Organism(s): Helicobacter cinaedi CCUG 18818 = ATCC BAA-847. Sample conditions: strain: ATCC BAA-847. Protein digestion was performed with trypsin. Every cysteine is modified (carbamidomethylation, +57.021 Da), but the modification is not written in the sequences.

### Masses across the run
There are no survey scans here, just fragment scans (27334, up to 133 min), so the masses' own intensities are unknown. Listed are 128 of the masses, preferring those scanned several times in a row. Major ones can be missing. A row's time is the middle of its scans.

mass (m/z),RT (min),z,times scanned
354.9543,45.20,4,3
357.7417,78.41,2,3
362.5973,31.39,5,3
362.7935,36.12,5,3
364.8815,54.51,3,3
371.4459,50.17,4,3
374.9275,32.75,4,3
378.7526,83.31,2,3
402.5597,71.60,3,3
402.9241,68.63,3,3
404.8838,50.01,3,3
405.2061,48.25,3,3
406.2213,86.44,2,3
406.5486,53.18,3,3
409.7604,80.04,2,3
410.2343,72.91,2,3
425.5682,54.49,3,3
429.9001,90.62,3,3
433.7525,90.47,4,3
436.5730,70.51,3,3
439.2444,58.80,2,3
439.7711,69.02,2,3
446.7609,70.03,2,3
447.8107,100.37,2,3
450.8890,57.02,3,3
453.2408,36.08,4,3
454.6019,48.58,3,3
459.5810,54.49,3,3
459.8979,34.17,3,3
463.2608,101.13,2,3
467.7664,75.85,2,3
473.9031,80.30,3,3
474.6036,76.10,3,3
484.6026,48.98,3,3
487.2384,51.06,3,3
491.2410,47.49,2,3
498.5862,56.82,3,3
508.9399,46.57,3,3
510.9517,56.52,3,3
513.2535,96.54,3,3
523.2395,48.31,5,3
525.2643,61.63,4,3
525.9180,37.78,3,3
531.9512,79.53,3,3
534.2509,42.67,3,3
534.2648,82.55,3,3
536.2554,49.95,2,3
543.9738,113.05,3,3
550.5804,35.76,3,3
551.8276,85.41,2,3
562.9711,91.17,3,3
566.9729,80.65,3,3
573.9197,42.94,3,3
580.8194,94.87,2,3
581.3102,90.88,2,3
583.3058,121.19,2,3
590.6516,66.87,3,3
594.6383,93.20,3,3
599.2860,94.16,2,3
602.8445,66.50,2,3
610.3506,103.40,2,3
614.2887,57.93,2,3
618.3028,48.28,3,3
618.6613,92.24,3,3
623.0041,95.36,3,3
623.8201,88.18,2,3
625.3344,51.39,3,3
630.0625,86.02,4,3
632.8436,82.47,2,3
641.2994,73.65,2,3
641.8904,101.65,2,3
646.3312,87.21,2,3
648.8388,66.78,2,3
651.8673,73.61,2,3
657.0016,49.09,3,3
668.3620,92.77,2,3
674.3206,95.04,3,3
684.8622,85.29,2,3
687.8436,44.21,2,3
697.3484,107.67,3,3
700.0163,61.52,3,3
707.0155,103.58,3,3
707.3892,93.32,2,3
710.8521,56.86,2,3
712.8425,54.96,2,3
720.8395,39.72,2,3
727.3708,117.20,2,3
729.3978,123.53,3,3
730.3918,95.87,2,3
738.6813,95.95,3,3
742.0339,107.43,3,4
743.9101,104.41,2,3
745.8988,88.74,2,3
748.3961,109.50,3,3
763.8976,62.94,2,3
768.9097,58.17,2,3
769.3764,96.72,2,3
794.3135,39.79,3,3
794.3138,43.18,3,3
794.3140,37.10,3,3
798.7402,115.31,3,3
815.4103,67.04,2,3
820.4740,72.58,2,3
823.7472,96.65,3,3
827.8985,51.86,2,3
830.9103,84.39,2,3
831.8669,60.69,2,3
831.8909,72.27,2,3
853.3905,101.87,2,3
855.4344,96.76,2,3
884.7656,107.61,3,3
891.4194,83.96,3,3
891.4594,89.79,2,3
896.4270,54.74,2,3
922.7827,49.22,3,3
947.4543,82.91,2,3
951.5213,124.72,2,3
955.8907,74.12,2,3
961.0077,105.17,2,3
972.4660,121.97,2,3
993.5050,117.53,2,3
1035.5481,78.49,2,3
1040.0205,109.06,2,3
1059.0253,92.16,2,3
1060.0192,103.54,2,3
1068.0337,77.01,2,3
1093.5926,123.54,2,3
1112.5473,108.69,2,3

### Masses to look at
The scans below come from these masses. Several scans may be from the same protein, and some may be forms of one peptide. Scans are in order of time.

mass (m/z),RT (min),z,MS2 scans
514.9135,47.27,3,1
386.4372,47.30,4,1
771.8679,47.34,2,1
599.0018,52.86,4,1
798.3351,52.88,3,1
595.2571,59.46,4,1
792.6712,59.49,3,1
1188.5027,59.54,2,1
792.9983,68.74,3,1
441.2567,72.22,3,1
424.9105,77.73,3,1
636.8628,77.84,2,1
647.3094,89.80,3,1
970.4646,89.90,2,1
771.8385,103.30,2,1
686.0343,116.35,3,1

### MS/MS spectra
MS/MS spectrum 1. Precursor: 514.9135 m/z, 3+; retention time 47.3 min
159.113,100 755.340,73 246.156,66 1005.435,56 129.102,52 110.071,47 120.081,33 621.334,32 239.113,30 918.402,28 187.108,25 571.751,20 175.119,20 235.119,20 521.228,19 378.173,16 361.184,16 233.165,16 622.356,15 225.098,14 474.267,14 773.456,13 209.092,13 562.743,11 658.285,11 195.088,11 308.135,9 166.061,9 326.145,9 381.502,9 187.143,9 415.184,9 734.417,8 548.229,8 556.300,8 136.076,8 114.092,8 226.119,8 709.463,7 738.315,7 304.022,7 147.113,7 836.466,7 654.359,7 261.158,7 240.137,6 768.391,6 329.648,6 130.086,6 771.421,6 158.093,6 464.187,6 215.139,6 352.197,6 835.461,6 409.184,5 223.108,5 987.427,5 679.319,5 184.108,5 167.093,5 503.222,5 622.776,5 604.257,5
Labelled peaks: {"y1 +R": 175.119, "y3 +CW": 521.228, "y4 +H": 658.285, "y4^2": 329.648, "y5 +P": 755.340, "y5^2": 378.173, "y6 +Y": 918.402, "y7 +S": 1005.435, "y7^2": 503.222, "y8^2 +H": 571.751, "y9^3 +T": 415.184, "b2 +SV": 187.108, "y1-NH3": 158.093, "y5-NH3": 738.315, "y7-H2O": 987.427, "y8-H2O^2": 562.743, "a2": 159.113, "internal-IT-CO": 187.143, "internal-IT": 215.139, "internal-HS": 225.098, "internal-PH": 235.119, "internal-TH": 239.113, "internal-THS-H2O": 308.135, "internal-THS": 326.145, "internal-ITH": 352.197, "immonium H": 110.071, "immonium Y": 136.076}
Top candidate: SVITHSYPHCWR [99%]

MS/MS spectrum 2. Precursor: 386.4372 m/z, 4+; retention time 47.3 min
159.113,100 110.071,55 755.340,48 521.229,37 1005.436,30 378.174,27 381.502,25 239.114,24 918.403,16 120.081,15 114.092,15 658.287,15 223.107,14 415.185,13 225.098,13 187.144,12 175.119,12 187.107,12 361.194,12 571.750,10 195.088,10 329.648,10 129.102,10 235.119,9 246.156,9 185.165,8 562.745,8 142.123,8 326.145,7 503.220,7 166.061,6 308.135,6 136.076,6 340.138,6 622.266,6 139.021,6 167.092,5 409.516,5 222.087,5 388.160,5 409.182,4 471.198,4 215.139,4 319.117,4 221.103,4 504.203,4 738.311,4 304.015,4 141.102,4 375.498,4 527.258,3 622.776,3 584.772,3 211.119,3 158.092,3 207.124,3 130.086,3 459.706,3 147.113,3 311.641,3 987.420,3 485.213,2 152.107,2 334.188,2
The same neutral mass as scan 1, in a different charge state and at about the same time. Recurring here: scan 1's y4^2, y5, y5^2, y6, y7, y7^2, y8^2 and y9^3.
Labelled peaks: {"y1 +R": 175.119, "y2 +W": 361.194, "y3 +C": 521.229, "y4 +H": 658.287, "y4^2": 329.648, "y5 +P": 755.340, "y5^2": 378.174, "y6 +Y": 918.403, "y6^2": 459.706, "y7 +S": 1005.436, "y7^2": 503.220, "y8^2 +H": 571.750, "y8^3": 381.502, "y9^3 +T": 415.185, "y9^4": 311.641, "b2 +SV": 187.107, "y1-NH3": 158.092, "y3-NH3": 504.203, "y5-NH3": 738.311, "y7-H2O": 987.420, "y8-H2O^2": 562.745, "a2": 159.113, "internal-IT-CO": 187.144, "internal-PH-CO": 207.124, "internal-TH-CO": 211.119, "internal-IT": 215.139, "internal-TH-H2O": 221.103, "internal-HS": 225.098, "internal-PH": 235.119, "internal-TH": 239.114, "internal-THS-H2O": 308.135, "internal-THS": 326.145, "internal-HSY": 388.160, "internal-HSYP": 485.213, "immonium H": 110.071, "immonium Y": 136.076}
Top candidate: SVITHSYPHCWR [99%]

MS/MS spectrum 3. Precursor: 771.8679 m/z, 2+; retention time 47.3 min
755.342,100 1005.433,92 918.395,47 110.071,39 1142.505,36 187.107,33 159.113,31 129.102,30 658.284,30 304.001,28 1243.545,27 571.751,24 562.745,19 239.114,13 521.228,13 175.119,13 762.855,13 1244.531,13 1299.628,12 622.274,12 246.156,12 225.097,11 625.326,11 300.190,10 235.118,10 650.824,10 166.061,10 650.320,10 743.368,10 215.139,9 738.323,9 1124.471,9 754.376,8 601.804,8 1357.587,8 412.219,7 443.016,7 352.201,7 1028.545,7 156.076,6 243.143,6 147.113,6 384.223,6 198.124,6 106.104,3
The same neutral mass as scan 2, at another charge and at about the same time. Shared peaks include scan 2's b2, y1, y3, y4, y5, y6, y7 and y8^2.
Labelled peaks: {"y1 +R": 175.119, "y3 +CW": 521.228, "y4 +H": 658.284, "y5 +P": 755.342, "y6 +Y": 918.395, "y7 +S": 1005.433, "y8 +H": 1142.505, "y8^2": 571.751, "y9 +T": 1243.545, "y9^2": 622.274, "b2 +SV": 187.107, "b3 +I": 300.190, "b6 +THS": 625.326, "y5-NH3": 738.323, "y8-H2O": 1124.471, "y8-H2O^2": 562.745, "a2": 159.113, "precursor-H2O^2": 762.855, "internal-IT": 215.139, "internal-HS": 225.097, "internal-PH": 235.118, "internal-TH": 239.114, "immonium H": 110.071}
Top candidate: SVITHSYPHCWR [99%]

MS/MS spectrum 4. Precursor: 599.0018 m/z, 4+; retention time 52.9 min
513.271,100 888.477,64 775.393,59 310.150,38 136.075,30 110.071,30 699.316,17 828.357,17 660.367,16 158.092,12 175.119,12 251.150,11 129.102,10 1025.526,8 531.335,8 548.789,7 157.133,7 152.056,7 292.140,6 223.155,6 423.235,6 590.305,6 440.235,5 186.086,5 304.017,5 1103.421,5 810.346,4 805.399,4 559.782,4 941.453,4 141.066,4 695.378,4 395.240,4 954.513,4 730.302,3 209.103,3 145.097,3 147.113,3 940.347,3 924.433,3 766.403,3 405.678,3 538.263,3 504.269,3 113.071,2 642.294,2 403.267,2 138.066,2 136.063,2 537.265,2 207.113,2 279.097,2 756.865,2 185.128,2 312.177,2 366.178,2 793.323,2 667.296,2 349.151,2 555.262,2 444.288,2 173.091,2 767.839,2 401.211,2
Labelled peaks: {"y1 +R": 175.119, "y2 +H": 312.177, "y3 +Q": 440.235, "y4 +D": 555.262, "y5 +S": 642.294, "y6 +G": 699.316, "y7 +E": 828.357, "y13^2": 767.839, "b2 +NA": 186.086, "b3 +Y": 349.151, "y7-H2O": 810.346, "y7-H2O^2": 405.678, "a2": 158.092, "immonium H": 110.071, "immonium Y": 136.075}
Top candidate: NAYDAGEHPADM(+15.99)YLEGSDQHR as its M+1 isotope [99%]

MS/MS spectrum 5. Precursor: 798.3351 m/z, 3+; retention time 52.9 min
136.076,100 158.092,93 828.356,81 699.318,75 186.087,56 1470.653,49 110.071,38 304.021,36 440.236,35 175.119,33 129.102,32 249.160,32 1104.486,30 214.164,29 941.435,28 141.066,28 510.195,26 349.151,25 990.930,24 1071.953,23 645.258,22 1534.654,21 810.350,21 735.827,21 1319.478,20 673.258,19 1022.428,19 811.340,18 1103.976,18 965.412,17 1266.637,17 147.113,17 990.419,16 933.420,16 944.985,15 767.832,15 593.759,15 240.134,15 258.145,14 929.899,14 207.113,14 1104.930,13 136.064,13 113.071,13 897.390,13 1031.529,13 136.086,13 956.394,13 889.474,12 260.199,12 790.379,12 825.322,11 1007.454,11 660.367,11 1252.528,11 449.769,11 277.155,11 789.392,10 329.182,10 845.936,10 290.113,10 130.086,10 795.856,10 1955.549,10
Labelled peaks: {"y1 +R": 175.119, "y3 +QH": 440.236, "y6 +GSD": 699.318, "y7 +E": 828.356, "y8 +L": 941.435, "y13": 1534.654, "y13^2": 767.832, "y18^2": 1022.428, "b2 +NA": 186.087, "b3 +Y": 349.151, "y7-H2O": 810.350, "y7-NH3": 811.340, "y13-CH4SO": 1470.653, "y17-NH3^2": 956.394, "a2": 158.092, "internal-YL-CO": 249.160, "internal-YL": 277.155, "immonium H": 110.071, "immonium Y": 136.076}
Top candidate: NAYDAGEHPADM(+15.99)YLEGSDQHR as its M+1 isotope [90%]

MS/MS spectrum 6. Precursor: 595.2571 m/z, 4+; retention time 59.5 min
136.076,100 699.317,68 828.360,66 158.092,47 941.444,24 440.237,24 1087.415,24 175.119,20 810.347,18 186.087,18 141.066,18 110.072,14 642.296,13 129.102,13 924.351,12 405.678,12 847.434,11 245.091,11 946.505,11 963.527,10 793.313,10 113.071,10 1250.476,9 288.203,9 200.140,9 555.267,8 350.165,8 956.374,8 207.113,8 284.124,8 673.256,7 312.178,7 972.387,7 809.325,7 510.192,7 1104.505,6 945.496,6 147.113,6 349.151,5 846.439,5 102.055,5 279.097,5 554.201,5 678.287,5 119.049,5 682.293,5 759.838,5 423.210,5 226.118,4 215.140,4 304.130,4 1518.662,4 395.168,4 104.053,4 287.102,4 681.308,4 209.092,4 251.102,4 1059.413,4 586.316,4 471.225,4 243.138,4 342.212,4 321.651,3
Labelled peaks: {"y1 +R": 175.119, "y2 +H": 312.178, "y3 +Q": 440.237, "y4 +D": 555.267, "y5 +S": 642.296, "y5^2": 321.651, "y6 +G": 699.317, "y6^2": 350.165, "y7 +E": 828.360, "y8 +L": 941.444, "y8^2": 471.225, "y9 +Y": 1104.505, "y13": 1518.662, "y13^2": 759.838, "b2 +NA": 186.087, "b3 +Y": 349.151, "y3-NH3": 423.210, "y6-H2O": 681.308, "y6-NH3": 682.293, "y7-H2O": 810.347, "y7-H2O^2": 405.678, "a2": 158.092, "internal-YD-CO": 251.102, "internal-YD": 279.097, "internal-PAD": 284.124, "internal-AGEH": 395.168, "immonium E": 102.055, "immonium M": 104.053, "immonium H": 110.072, "immonium Y": 136.076}
Top candidate: NAYDAGEHPADMYLEGSDQHR as its M+2 isotope [99%]

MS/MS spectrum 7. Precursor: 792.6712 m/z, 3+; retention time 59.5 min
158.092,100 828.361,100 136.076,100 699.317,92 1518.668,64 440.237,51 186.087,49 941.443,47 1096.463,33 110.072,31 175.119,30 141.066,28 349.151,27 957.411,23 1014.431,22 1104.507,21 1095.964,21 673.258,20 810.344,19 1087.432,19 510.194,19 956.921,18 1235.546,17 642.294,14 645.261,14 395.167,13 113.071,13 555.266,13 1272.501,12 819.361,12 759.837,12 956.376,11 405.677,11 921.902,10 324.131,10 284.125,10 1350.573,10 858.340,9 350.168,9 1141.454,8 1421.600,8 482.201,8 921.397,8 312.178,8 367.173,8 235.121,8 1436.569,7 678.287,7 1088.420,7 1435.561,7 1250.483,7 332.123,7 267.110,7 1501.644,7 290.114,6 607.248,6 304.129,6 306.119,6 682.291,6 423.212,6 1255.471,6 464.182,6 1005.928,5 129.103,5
Labelled peaks: {"y1 +R": 175.119, "y2 +H": 312.178, "y3 +Q": 440.237, "y4 +D": 555.266, "y5 +S": 642.294, "y6 +G": 699.317, "y7 +E": 828.361, "y8 +L": 941.443, "y9 +Y": 1104.507, "y10 +M": 1235.546, "y11 +D": 1350.573, "y12 +A": 1421.600, "y13 +P": 1518.668, "y13^2": 759.837, "y16^2 +GEH": 921.397, "y17^2 +A": 956.921, "y18^2 +D": 1014.431, "y19^2 +Y": 1095.964, "b2 +NA": 186.087, "b3 +Y": 349.151, "b4 +D": 464.182, "b8": 858.340, "b11 +PAD": 1141.454, "b12 +M": 1272.501, "b13 +Y": 1435.561, "y3-NH3": 423.212, "y6-NH3": 682.291, "y7-H2O": 810.344, "y7-H2O^2": 405.677, "y13-NH3": 1501.644, "y14-H2O^2": 819.361, "b3-NH3": 332.123, "b12-NH3": 1255.471, "a2": 158.092, "internal-HP": 235.121, "internal-EH": 267.110, "internal-PAD": 284.125, "internal-GEH-H2O": 306.119, "internal-GEH": 324.131, "internal-AGEH": 395.167, "immonium H": 110.072, "immonium Y": 136.076, "y16^2 isotope": 921.902, "y19^2 isotope": 1096.463, "b13 isotope": 1436.569}
Top candidate: NAYDAGEHPADMYLEGSDQHR [99%]

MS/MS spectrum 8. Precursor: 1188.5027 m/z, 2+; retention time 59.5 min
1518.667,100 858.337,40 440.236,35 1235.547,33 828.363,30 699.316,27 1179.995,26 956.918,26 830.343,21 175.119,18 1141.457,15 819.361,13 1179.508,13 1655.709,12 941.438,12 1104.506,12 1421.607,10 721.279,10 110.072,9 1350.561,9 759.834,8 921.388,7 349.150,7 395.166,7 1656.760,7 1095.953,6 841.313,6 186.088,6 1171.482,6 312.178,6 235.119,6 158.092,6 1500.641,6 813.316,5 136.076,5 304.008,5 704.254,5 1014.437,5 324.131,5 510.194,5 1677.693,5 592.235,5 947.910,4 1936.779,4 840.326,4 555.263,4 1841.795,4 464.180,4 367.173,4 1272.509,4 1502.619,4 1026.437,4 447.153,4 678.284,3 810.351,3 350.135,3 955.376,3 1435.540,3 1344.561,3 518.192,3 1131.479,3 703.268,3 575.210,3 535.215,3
The same neutral mass as scan 7, at another charge and at about the same time. The peaks in common include that scan's y11, y12, y13, y13^2, y16^2, y17^2, y18^2 and y19^2.
Labelled peaks: {"y1 +R": 175.119, "y2 +H": 312.178, "y3 +Q": 440.236, "y4 +D": 555.263, "y6 +GS": 699.316, "y7 +E": 828.363, "y8 +L": 941.438, "y9 +Y": 1104.506, "y10 +M": 1235.547, "y11 +D": 1350.561, "y12 +A": 1421.607, "y13 +P": 1518.667, "y13^2": 759.834, "y14 +H": 1655.709, "y16 +GE": 1841.795, "y16^2": 921.388, "y17^2 +A": 956.918, "y18^2 +D": 1014.437, "y19^2 +Y": 1095.953, "y20^2 +A": 1131.479, "b2 +NA": 186.088, "b3 +Y": 349.150, "b4 +D": 464.180, "b5 +A": 535.215, "b6 +G": 592.235, "b7 +E": 721.279, "b8 +H": 858.337, "b9 +P": 955.376, "b10 +A": 1026.437, "b11 +D": 1141.457, "b12 +M": 1272.509, "b13 +Y": 1435.540, "b15 +LE": 1677.693, "b18 +GSD": 1936.779, "y7-H2O": 810.351, "y13-H2O": 1500.641, "y14-H2O^2": 819.361, "y17-H2O^2": 947.910, "b4-NH3": 447.153, "b5-NH3": 518.192, "b6-NH3": 575.210, "b7-H2O": 703.268, "b7-NH3": 704.254, "b8-H2O": 840.326, "b8-NH3": 841.313, "b15-H2O^2": 830.343, "a2": 158.092, "precursor-H2O^2": 1179.508, "precursor-NH3^2": 1179.995, "internal-HP": 235.119, "internal-GEH": 324.131, "internal-AYD": 350.135, "internal-AGEH": 395.166, "immonium H": 110.072, "immonium Y": 136.076}
Top candidate: NAYDAGEHPADMYLEGSDQHR [99%]

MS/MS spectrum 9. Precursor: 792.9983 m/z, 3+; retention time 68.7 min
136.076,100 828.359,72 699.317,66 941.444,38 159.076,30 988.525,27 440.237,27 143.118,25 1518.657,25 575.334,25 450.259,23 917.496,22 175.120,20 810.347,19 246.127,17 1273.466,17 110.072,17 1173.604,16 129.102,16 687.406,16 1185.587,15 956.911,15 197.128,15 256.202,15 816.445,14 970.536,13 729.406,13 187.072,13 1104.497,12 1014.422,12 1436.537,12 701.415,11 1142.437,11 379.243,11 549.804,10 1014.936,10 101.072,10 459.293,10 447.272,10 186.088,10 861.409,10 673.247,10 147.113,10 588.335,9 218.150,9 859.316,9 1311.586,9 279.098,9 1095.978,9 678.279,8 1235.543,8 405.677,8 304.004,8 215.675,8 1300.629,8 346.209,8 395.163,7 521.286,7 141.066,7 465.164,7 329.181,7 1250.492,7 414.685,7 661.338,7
Relative to scan 7, this peptide measures about 0.98 Da heavier. The peaks in common include that scan's y7, y8, y9, y10, y13, y17^2, y18^2 and y19^2. Shifted by that mass: that scan's b2 to 187.072, b4 to 465.164, b8 to 859.316, b11 to 1142.437, b12 to 1273.466.
Labelled peaks: {"y1 +R": 175.120, "y3 +QH": 440.237, "y6 +GSD": 699.317, "y7 +E": 828.359, "y7^2": 414.685, "y8 +L": 941.444, "y9 +Y": 1104.497, "y10 +M": 1235.543, "y13 +PAD": 1518.657, "y17^2": 956.911, "y18^2 +D": 1014.422, "y19^2 +Y": 1095.978, "b2 +N(+0.98)A": 187.072, "b4 +YD": 465.164, "b8": 859.316, "b11 +PAD": 1142.437, "b12 +M": 1273.466, "b13 +Y": 1436.537, "y7-H2O": 810.347, "y7-H2O^2": 405.677, "a2": 159.076, "internal-YD": 279.098, "immonium Q": 101.072, "immonium H": 110.072, "immonium Y": 136.076}
Top candidate: N(+0.98)AYDAGEHPADMYLEGSDQHR [98%]

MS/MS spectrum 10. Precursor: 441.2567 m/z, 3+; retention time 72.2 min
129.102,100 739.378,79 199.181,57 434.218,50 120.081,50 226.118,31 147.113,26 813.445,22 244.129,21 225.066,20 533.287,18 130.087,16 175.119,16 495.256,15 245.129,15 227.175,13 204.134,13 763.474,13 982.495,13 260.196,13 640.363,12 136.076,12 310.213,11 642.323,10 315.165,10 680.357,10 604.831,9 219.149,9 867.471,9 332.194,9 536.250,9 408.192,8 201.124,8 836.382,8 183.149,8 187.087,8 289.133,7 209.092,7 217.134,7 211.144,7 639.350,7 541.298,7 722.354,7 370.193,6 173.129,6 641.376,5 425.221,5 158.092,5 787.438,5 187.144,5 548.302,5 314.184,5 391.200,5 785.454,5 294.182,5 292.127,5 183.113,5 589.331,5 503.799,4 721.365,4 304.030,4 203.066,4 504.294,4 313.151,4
Labelled peaks: {"y1 +K": 147.113, "y2 +G": 204.134, "y3 +Q": 332.194, "y4 +Y": 495.256, "y5 +F": 642.323, "y6 +P": 739.378, "y6^2": 370.193, "y7 +K": 867.471, "y8 +D": 982.495, "y10^2 +LL": 604.831, "b2 +IL": 227.175, "y1-H2O": 129.102, "y1-NH3": 130.087, "y3-H2O": 314.184, "y3-NH3": 315.165, "y5-NH3^2": 313.151, "y6-NH3": 722.354, "a2": 199.181, "internal-PF-CO": 217.134, "internal-DK": 244.129, "internal-PF": 245.129, "internal-YQ": 292.127, "internal-PFY": 408.192, "internal-PFYQ": 536.250, "immonium F": 120.081, "immonium Y": 136.076}
Top candidate: ILLDKPFYQGK [99%]

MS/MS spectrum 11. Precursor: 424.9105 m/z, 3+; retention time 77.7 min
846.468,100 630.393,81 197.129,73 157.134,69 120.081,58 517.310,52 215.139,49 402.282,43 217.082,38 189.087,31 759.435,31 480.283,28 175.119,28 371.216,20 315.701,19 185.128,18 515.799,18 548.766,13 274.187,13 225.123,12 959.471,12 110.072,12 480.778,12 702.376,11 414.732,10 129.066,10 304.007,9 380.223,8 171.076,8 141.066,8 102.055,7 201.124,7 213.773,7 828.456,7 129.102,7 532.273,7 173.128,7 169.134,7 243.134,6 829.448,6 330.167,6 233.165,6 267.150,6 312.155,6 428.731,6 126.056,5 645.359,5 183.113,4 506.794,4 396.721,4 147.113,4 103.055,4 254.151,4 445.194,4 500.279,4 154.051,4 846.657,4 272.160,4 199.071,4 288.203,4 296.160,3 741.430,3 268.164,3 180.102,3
Labelled peaks: {"y1 +R": 175.119, "y2 +V": 274.187, "y3 +K": 402.282, "y4 +D": 517.310, "y5 +L": 630.393, "y5^2": 315.701, "y6 +E": 759.435, "y6^2": 380.223, "y7 +S": 846.468, "y8^2 +L": 480.283, "y9^2 +A": 515.799, "b2 +EL": 243.134, "y6-H2O": 741.430, "y6-H2O^2": 371.216, "y7-H2O": 828.456, "y7-NH3": 829.448, "y7-H2O^2": 414.732, "y9-H2O^2": 506.794, "b2-H2O": 225.123, "b3-H2O": 296.160, "a1": 102.055, "a2": 215.139, "internal-LA-CO": 157.134, "internal-LS-CO": 173.128, "internal-LS-H2O": 183.113, "internal-LA": 185.128, "internal-SE-CO": 189.087, "internal-SE-H2O": 199.071, "internal-LS": 201.124, "internal-SE": 217.082, "internal-ALS-H2O": 254.151, "internal-ALS": 272.160, "internal-LSE-H2O": 312.155, "internal-LSE": 330.167, "internal-SELD": 445.194}
Top candidate: ELALSELDKVR [99%]

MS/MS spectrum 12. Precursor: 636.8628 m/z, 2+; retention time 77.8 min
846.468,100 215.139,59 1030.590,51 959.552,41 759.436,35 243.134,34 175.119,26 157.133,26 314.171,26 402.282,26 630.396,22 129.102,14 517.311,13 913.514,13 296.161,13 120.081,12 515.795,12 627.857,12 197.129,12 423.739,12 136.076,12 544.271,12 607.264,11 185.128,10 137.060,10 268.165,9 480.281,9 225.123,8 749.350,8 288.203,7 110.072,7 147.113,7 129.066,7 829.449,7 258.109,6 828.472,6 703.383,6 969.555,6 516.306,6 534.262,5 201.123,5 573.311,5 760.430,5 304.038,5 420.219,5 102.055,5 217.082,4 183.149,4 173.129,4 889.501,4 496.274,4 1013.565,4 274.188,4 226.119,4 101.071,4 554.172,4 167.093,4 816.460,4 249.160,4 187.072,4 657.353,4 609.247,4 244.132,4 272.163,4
Same neutral mass as scan 11, at another charge and at about the same time. Shared peaks include that scan's y2, y3, y4, y5, y6, y7, y8^2 and y9^2.
Labelled peaks: {"y1 +R": 175.119, "y2 +V": 274.188, "y3 +K": 402.282, "y4 +D": 517.311, "y5 +L": 630.396, "y6 +E": 759.436, "y7 +S": 846.468, "y7^2": 423.739, "y8 +L": 959.552, "y8^2": 480.281, "y9 +A": 1030.590, "y9^2": 515.795, "b2 +EL": 243.134, "b3 +A": 314.171, "y7-NH3": 829.449, "y9-NH3": 1013.565, "b2-H2O": 225.123, "b3-H2O": 296.161, "b5-H2O": 496.274, "a1": 102.055, "a2": 215.139, "precursor-H2O^2": 627.857, "internal-LA-CO": 157.133, "internal-LS-CO": 173.129, "internal-LA": 185.128, "internal-LS": 201.123, "internal-SE": 217.082, "internal-ALS": 272.163}
Top candidate: ELALSELDKVR [99%]

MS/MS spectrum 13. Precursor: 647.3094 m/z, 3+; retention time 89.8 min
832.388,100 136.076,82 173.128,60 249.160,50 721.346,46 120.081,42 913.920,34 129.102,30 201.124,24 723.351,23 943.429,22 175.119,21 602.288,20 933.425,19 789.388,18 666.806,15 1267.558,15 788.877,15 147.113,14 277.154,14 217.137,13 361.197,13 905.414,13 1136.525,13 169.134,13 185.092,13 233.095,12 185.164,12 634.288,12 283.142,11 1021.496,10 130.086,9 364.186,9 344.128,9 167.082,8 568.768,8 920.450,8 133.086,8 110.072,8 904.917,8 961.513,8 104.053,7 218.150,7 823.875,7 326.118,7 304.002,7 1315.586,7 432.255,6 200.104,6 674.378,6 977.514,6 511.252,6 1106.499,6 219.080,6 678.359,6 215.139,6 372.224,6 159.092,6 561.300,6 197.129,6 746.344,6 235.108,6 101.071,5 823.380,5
Labelled peaks: {"y1 +R": 175.119, "y5": 721.346, "y7 +PD": 933.425, "y9^2 +NR": 602.288, "y10^2 +E": 666.806, "y11^2 +I": 723.351, "y12^2 +M": 788.877, "y13^2 +S": 832.388, "y14^2 +Y": 913.920, "b2 +IY": 277.154, "b3 +S": 364.186, "y10-NH3": 1315.586, "y13-H2O^2": 823.380, "y13-NH3^2": 823.875, "y14-H2O^2": 904.917, "y14-NH3^2": 905.414, "a2": 249.160, "internal-IS-CO": 173.128, "internal-IS": 201.124, "internal-SM": 219.080, "immonium M": 104.053, "immonium Y": 136.076, "immonium W": 159.092}
Top candidate: IYSMIENRPDWCISR [99%]
Likely interfering peptide: EMTAQIMDTMDIEKER/3 at m/z 647.63, with y3 432.255, y4 561.300, y7 920.450, y8 1021.496, y9 1136.525, y10 1267.558

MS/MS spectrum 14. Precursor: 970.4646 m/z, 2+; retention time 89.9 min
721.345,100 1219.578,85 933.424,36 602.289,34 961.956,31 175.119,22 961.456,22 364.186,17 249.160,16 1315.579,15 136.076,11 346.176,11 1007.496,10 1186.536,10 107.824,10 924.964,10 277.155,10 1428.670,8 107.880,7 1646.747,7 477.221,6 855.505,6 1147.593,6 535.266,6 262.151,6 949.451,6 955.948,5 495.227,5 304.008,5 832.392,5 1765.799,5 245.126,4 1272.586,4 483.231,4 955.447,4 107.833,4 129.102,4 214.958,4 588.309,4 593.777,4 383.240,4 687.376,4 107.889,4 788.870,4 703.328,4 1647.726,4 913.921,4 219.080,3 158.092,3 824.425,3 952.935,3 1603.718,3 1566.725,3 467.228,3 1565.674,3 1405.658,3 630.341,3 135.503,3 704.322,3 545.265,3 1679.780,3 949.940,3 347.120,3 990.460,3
The same neutral mass as scan 13, at another charge and at about the same time. The peaks in common include scan 13's b3, y1, y5, y7, y9^2, y12^2, y13^2 and y14^2.
Labelled peaks: {"y1 +R": 175.119, "y2 +S": 262.151, "y4 +CI": 535.266, "y5 +W": 721.345, "y7 +PD": 933.424, "y8^2 +R": 545.265, "y9^2 +N": 602.289, "y12^2 +MIE": 788.870, "y13^2 +S": 832.392, "y14^2 +Y": 913.921, "b2 +IY": 277.155, "b3 +S": 364.186, "b4 +M": 495.227, "b8": 1007.496, "b10 +PD": 1219.578, "b11 +W": 1405.658, "b11^2": 703.328, "b12 +C": 1565.674, "b14 +IS": 1765.799, "y1-NH3": 158.092, "y2-NH3": 245.126, "y5-NH3": 704.322, "y9-NH3": 1186.536, "y9-NH3^2": 593.777, "y10-NH3": 1315.579, "y11-NH3": 1428.670, "y13-NH3": 1646.747, "b3-H2O": 346.176, "b4-H2O": 477.221, "a2": 249.160, "precursor-H2O^2": 961.456, "precursor-NH3^2": 961.956, "internal-SM": 219.080, "internal-WC": 347.120, "internal-NRPD": 483.231, "immonium Y": 136.076}
Top candidate: IYSMIENRPDWCISR [99%]

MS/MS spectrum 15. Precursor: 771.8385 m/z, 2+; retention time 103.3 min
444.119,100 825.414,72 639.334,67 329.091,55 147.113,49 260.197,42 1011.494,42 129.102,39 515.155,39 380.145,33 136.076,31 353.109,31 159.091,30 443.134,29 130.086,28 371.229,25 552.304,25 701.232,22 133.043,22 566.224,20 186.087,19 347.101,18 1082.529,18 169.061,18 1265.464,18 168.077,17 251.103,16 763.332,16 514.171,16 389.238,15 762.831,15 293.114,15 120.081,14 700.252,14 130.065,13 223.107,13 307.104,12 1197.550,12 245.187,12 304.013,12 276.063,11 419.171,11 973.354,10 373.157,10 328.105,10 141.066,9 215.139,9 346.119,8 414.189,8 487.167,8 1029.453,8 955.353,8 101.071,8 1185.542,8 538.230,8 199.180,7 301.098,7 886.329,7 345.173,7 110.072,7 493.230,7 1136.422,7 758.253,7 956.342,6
Labelled peaks: {"y1 +K": 147.113, "y2 +I": 260.197, "y3 +E": 389.238, "y4 +Y": 552.304, "y5 +S": 639.334, "y6 +W": 825.414, "y7 +W": 1011.494, "y8 +A": 1082.529, "y9 +D": 1197.550, "b2 +QG": 186.087, "b3 +C": 346.119, "y1-H2O": 129.102, "y1-NH3": 130.086, "y3-H2O": 371.229, "b2-H2O": 168.077, "b2-NH3": 169.061, "b3-H2O": 328.105, "b3-NH3": 329.091, "b4-H2O": 443.134, "b4-NH3": 444.119, "b5-H2O": 514.171, "b5-NH3": 515.155, "b6-H2O": 700.252, "b6-NH3": 701.232, "b7-H2O": 886.329, "b8-H2O": 973.354, "b9-H2O": 1136.422, "b10-H2O": 1265.464, "a1": 101.071, "precursor-H2O^2": 762.831, "internal-SY-CO": 223.107, "internal-SY": 251.103, "internal-CD": 276.063, "internal-YE": 293.114, "internal-CDA": 347.101, "internal-SYE": 380.145, "internal-SYEI": 493.230, "internal-WSYE": 566.224, "immonium C(cam)": 133.043, "immonium Y": 136.076, "immonium W": 159.091, "precursor-H2O^2 isotope": 763.332}
Top candidate: QGCDAWWSYEIK [99%]

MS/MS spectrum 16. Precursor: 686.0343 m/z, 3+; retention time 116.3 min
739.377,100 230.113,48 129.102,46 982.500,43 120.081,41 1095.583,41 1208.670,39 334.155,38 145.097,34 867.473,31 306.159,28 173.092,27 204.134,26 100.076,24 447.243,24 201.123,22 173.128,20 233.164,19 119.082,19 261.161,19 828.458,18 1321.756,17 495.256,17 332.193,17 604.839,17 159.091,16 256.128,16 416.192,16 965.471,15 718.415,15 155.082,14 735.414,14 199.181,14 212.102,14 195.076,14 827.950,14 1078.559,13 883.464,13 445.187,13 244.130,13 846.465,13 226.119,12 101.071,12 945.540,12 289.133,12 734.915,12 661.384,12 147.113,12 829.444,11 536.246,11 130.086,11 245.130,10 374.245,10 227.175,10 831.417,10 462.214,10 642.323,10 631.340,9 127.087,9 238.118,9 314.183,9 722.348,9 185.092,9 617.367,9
Relative to scan 10, the neutral mass is about 734.33 Da heavier. Recurring here: that scan's y2, y3, y4, y5, y6, y7, y8 and y10^2.
Labelled peaks: {"y1 +K": 147.113, "y2 +G": 204.134, "y3 +Q": 332.193, "y4 +Y": 495.256, "y5 +F": 642.323, "y6 +P": 739.377, "y7 +K": 867.473, "y8 +D": 982.500, "y9 +L": 1095.583, "y10 +L": 1208.670, "y10^2": 604.839, "y11 +I": 1321.756, "y11^2": 661.384, "y12^2 +F": 734.915, "y13^2 +W": 827.950, "b2 +AT": 173.092, "y1-H2O": 129.102, "y1-NH3": 130.086, "y3-H2O": 314.183, "y6-NH3": 722.348, "y8-NH3": 965.471, "y9-NH3": 1078.559, "y14-NH3^2": 883.464, "b2-H2O": 155.082, "b3-H2O": 256.128, "a2": 145.097, "internal-IL-CO": 199.181, "internal-TQ-H2O": 212.102, "internal-IL": 227.175, "internal-TQ": 230.113, "internal-FI-CO": 233.164, "internal-DK": 244.130, "internal-PF": 245.130, "internal-FI": 261.161, "internal-WF-CO": 306.159, "internal-WF": 334.155, "internal-FIL": 374.245, "internal-TQW": 416.192, "internal-QWF": 462.214, "internal-PFYQ": 536.246, "immonium Q": 101.071, "immonium F": 120.081, "immonium W": 159.091, "y12^2 isotope": 735.414, "y13^2 isotope": 828.458}
Top candidate: ATTQWFILLDKPFYQGK [99%]
Likely interfering peptide: SLSLQESGVLVVQTAVNVSK/3 at m/z 686.72, with b2 201.123, y6 617.367, y7 718.415, y8 846.465, y9 945.540

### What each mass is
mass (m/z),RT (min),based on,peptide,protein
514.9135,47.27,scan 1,SVITHSYPHCWR,ileS
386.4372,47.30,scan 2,SVITHSYPHCWR,ileS
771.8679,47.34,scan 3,SVITHSYPHCWR,ileS
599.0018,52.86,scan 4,NAYDAGEHPADM(+15.99)YLEGSDQHR as its M+1 isotope,ileS
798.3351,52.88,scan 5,NAYDAGEHPADM(+15.99)YLEGSDQHR as its M+1 isotope,ileS
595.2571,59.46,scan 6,NAYDAGEHPADMYLEGSDQHR as its M+2 isotope,ileS
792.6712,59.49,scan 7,NAYDAGEHPADMYLEGSDQHR,ileS
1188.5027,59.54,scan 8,NAYDAGEHPADMYLEGSDQHR,ileS
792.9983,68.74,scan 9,N(+0.98)AYDAGEHPADMYLEGSDQHR,ileS
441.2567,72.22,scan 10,ILLDKPFYQGK,ileS
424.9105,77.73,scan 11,ELALSELDKVR,ileS
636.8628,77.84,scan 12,ELALSELDKVR,ileS
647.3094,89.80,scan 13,IYSMIENRPDWCISR,ileS
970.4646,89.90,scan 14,IYSMIENRPDWCISR,ileS
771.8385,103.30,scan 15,QGCDAWWSYEIK,ileS
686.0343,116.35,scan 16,ATTQWFILLDKPFYQGK,ileS

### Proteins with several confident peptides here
- Scans 1, 2, 3, 4, 5, 6, 7, 8, 9, 10, 11, 12, 13, 14, 15 and 16: 7 peptides of Isoleucine--tRNA ligase (ileS, A0AAI8MPZ0). These scans cover residues 394-405, 414-430, 434-444, 454-468, 504-515 and 558-578 of its 935 residues.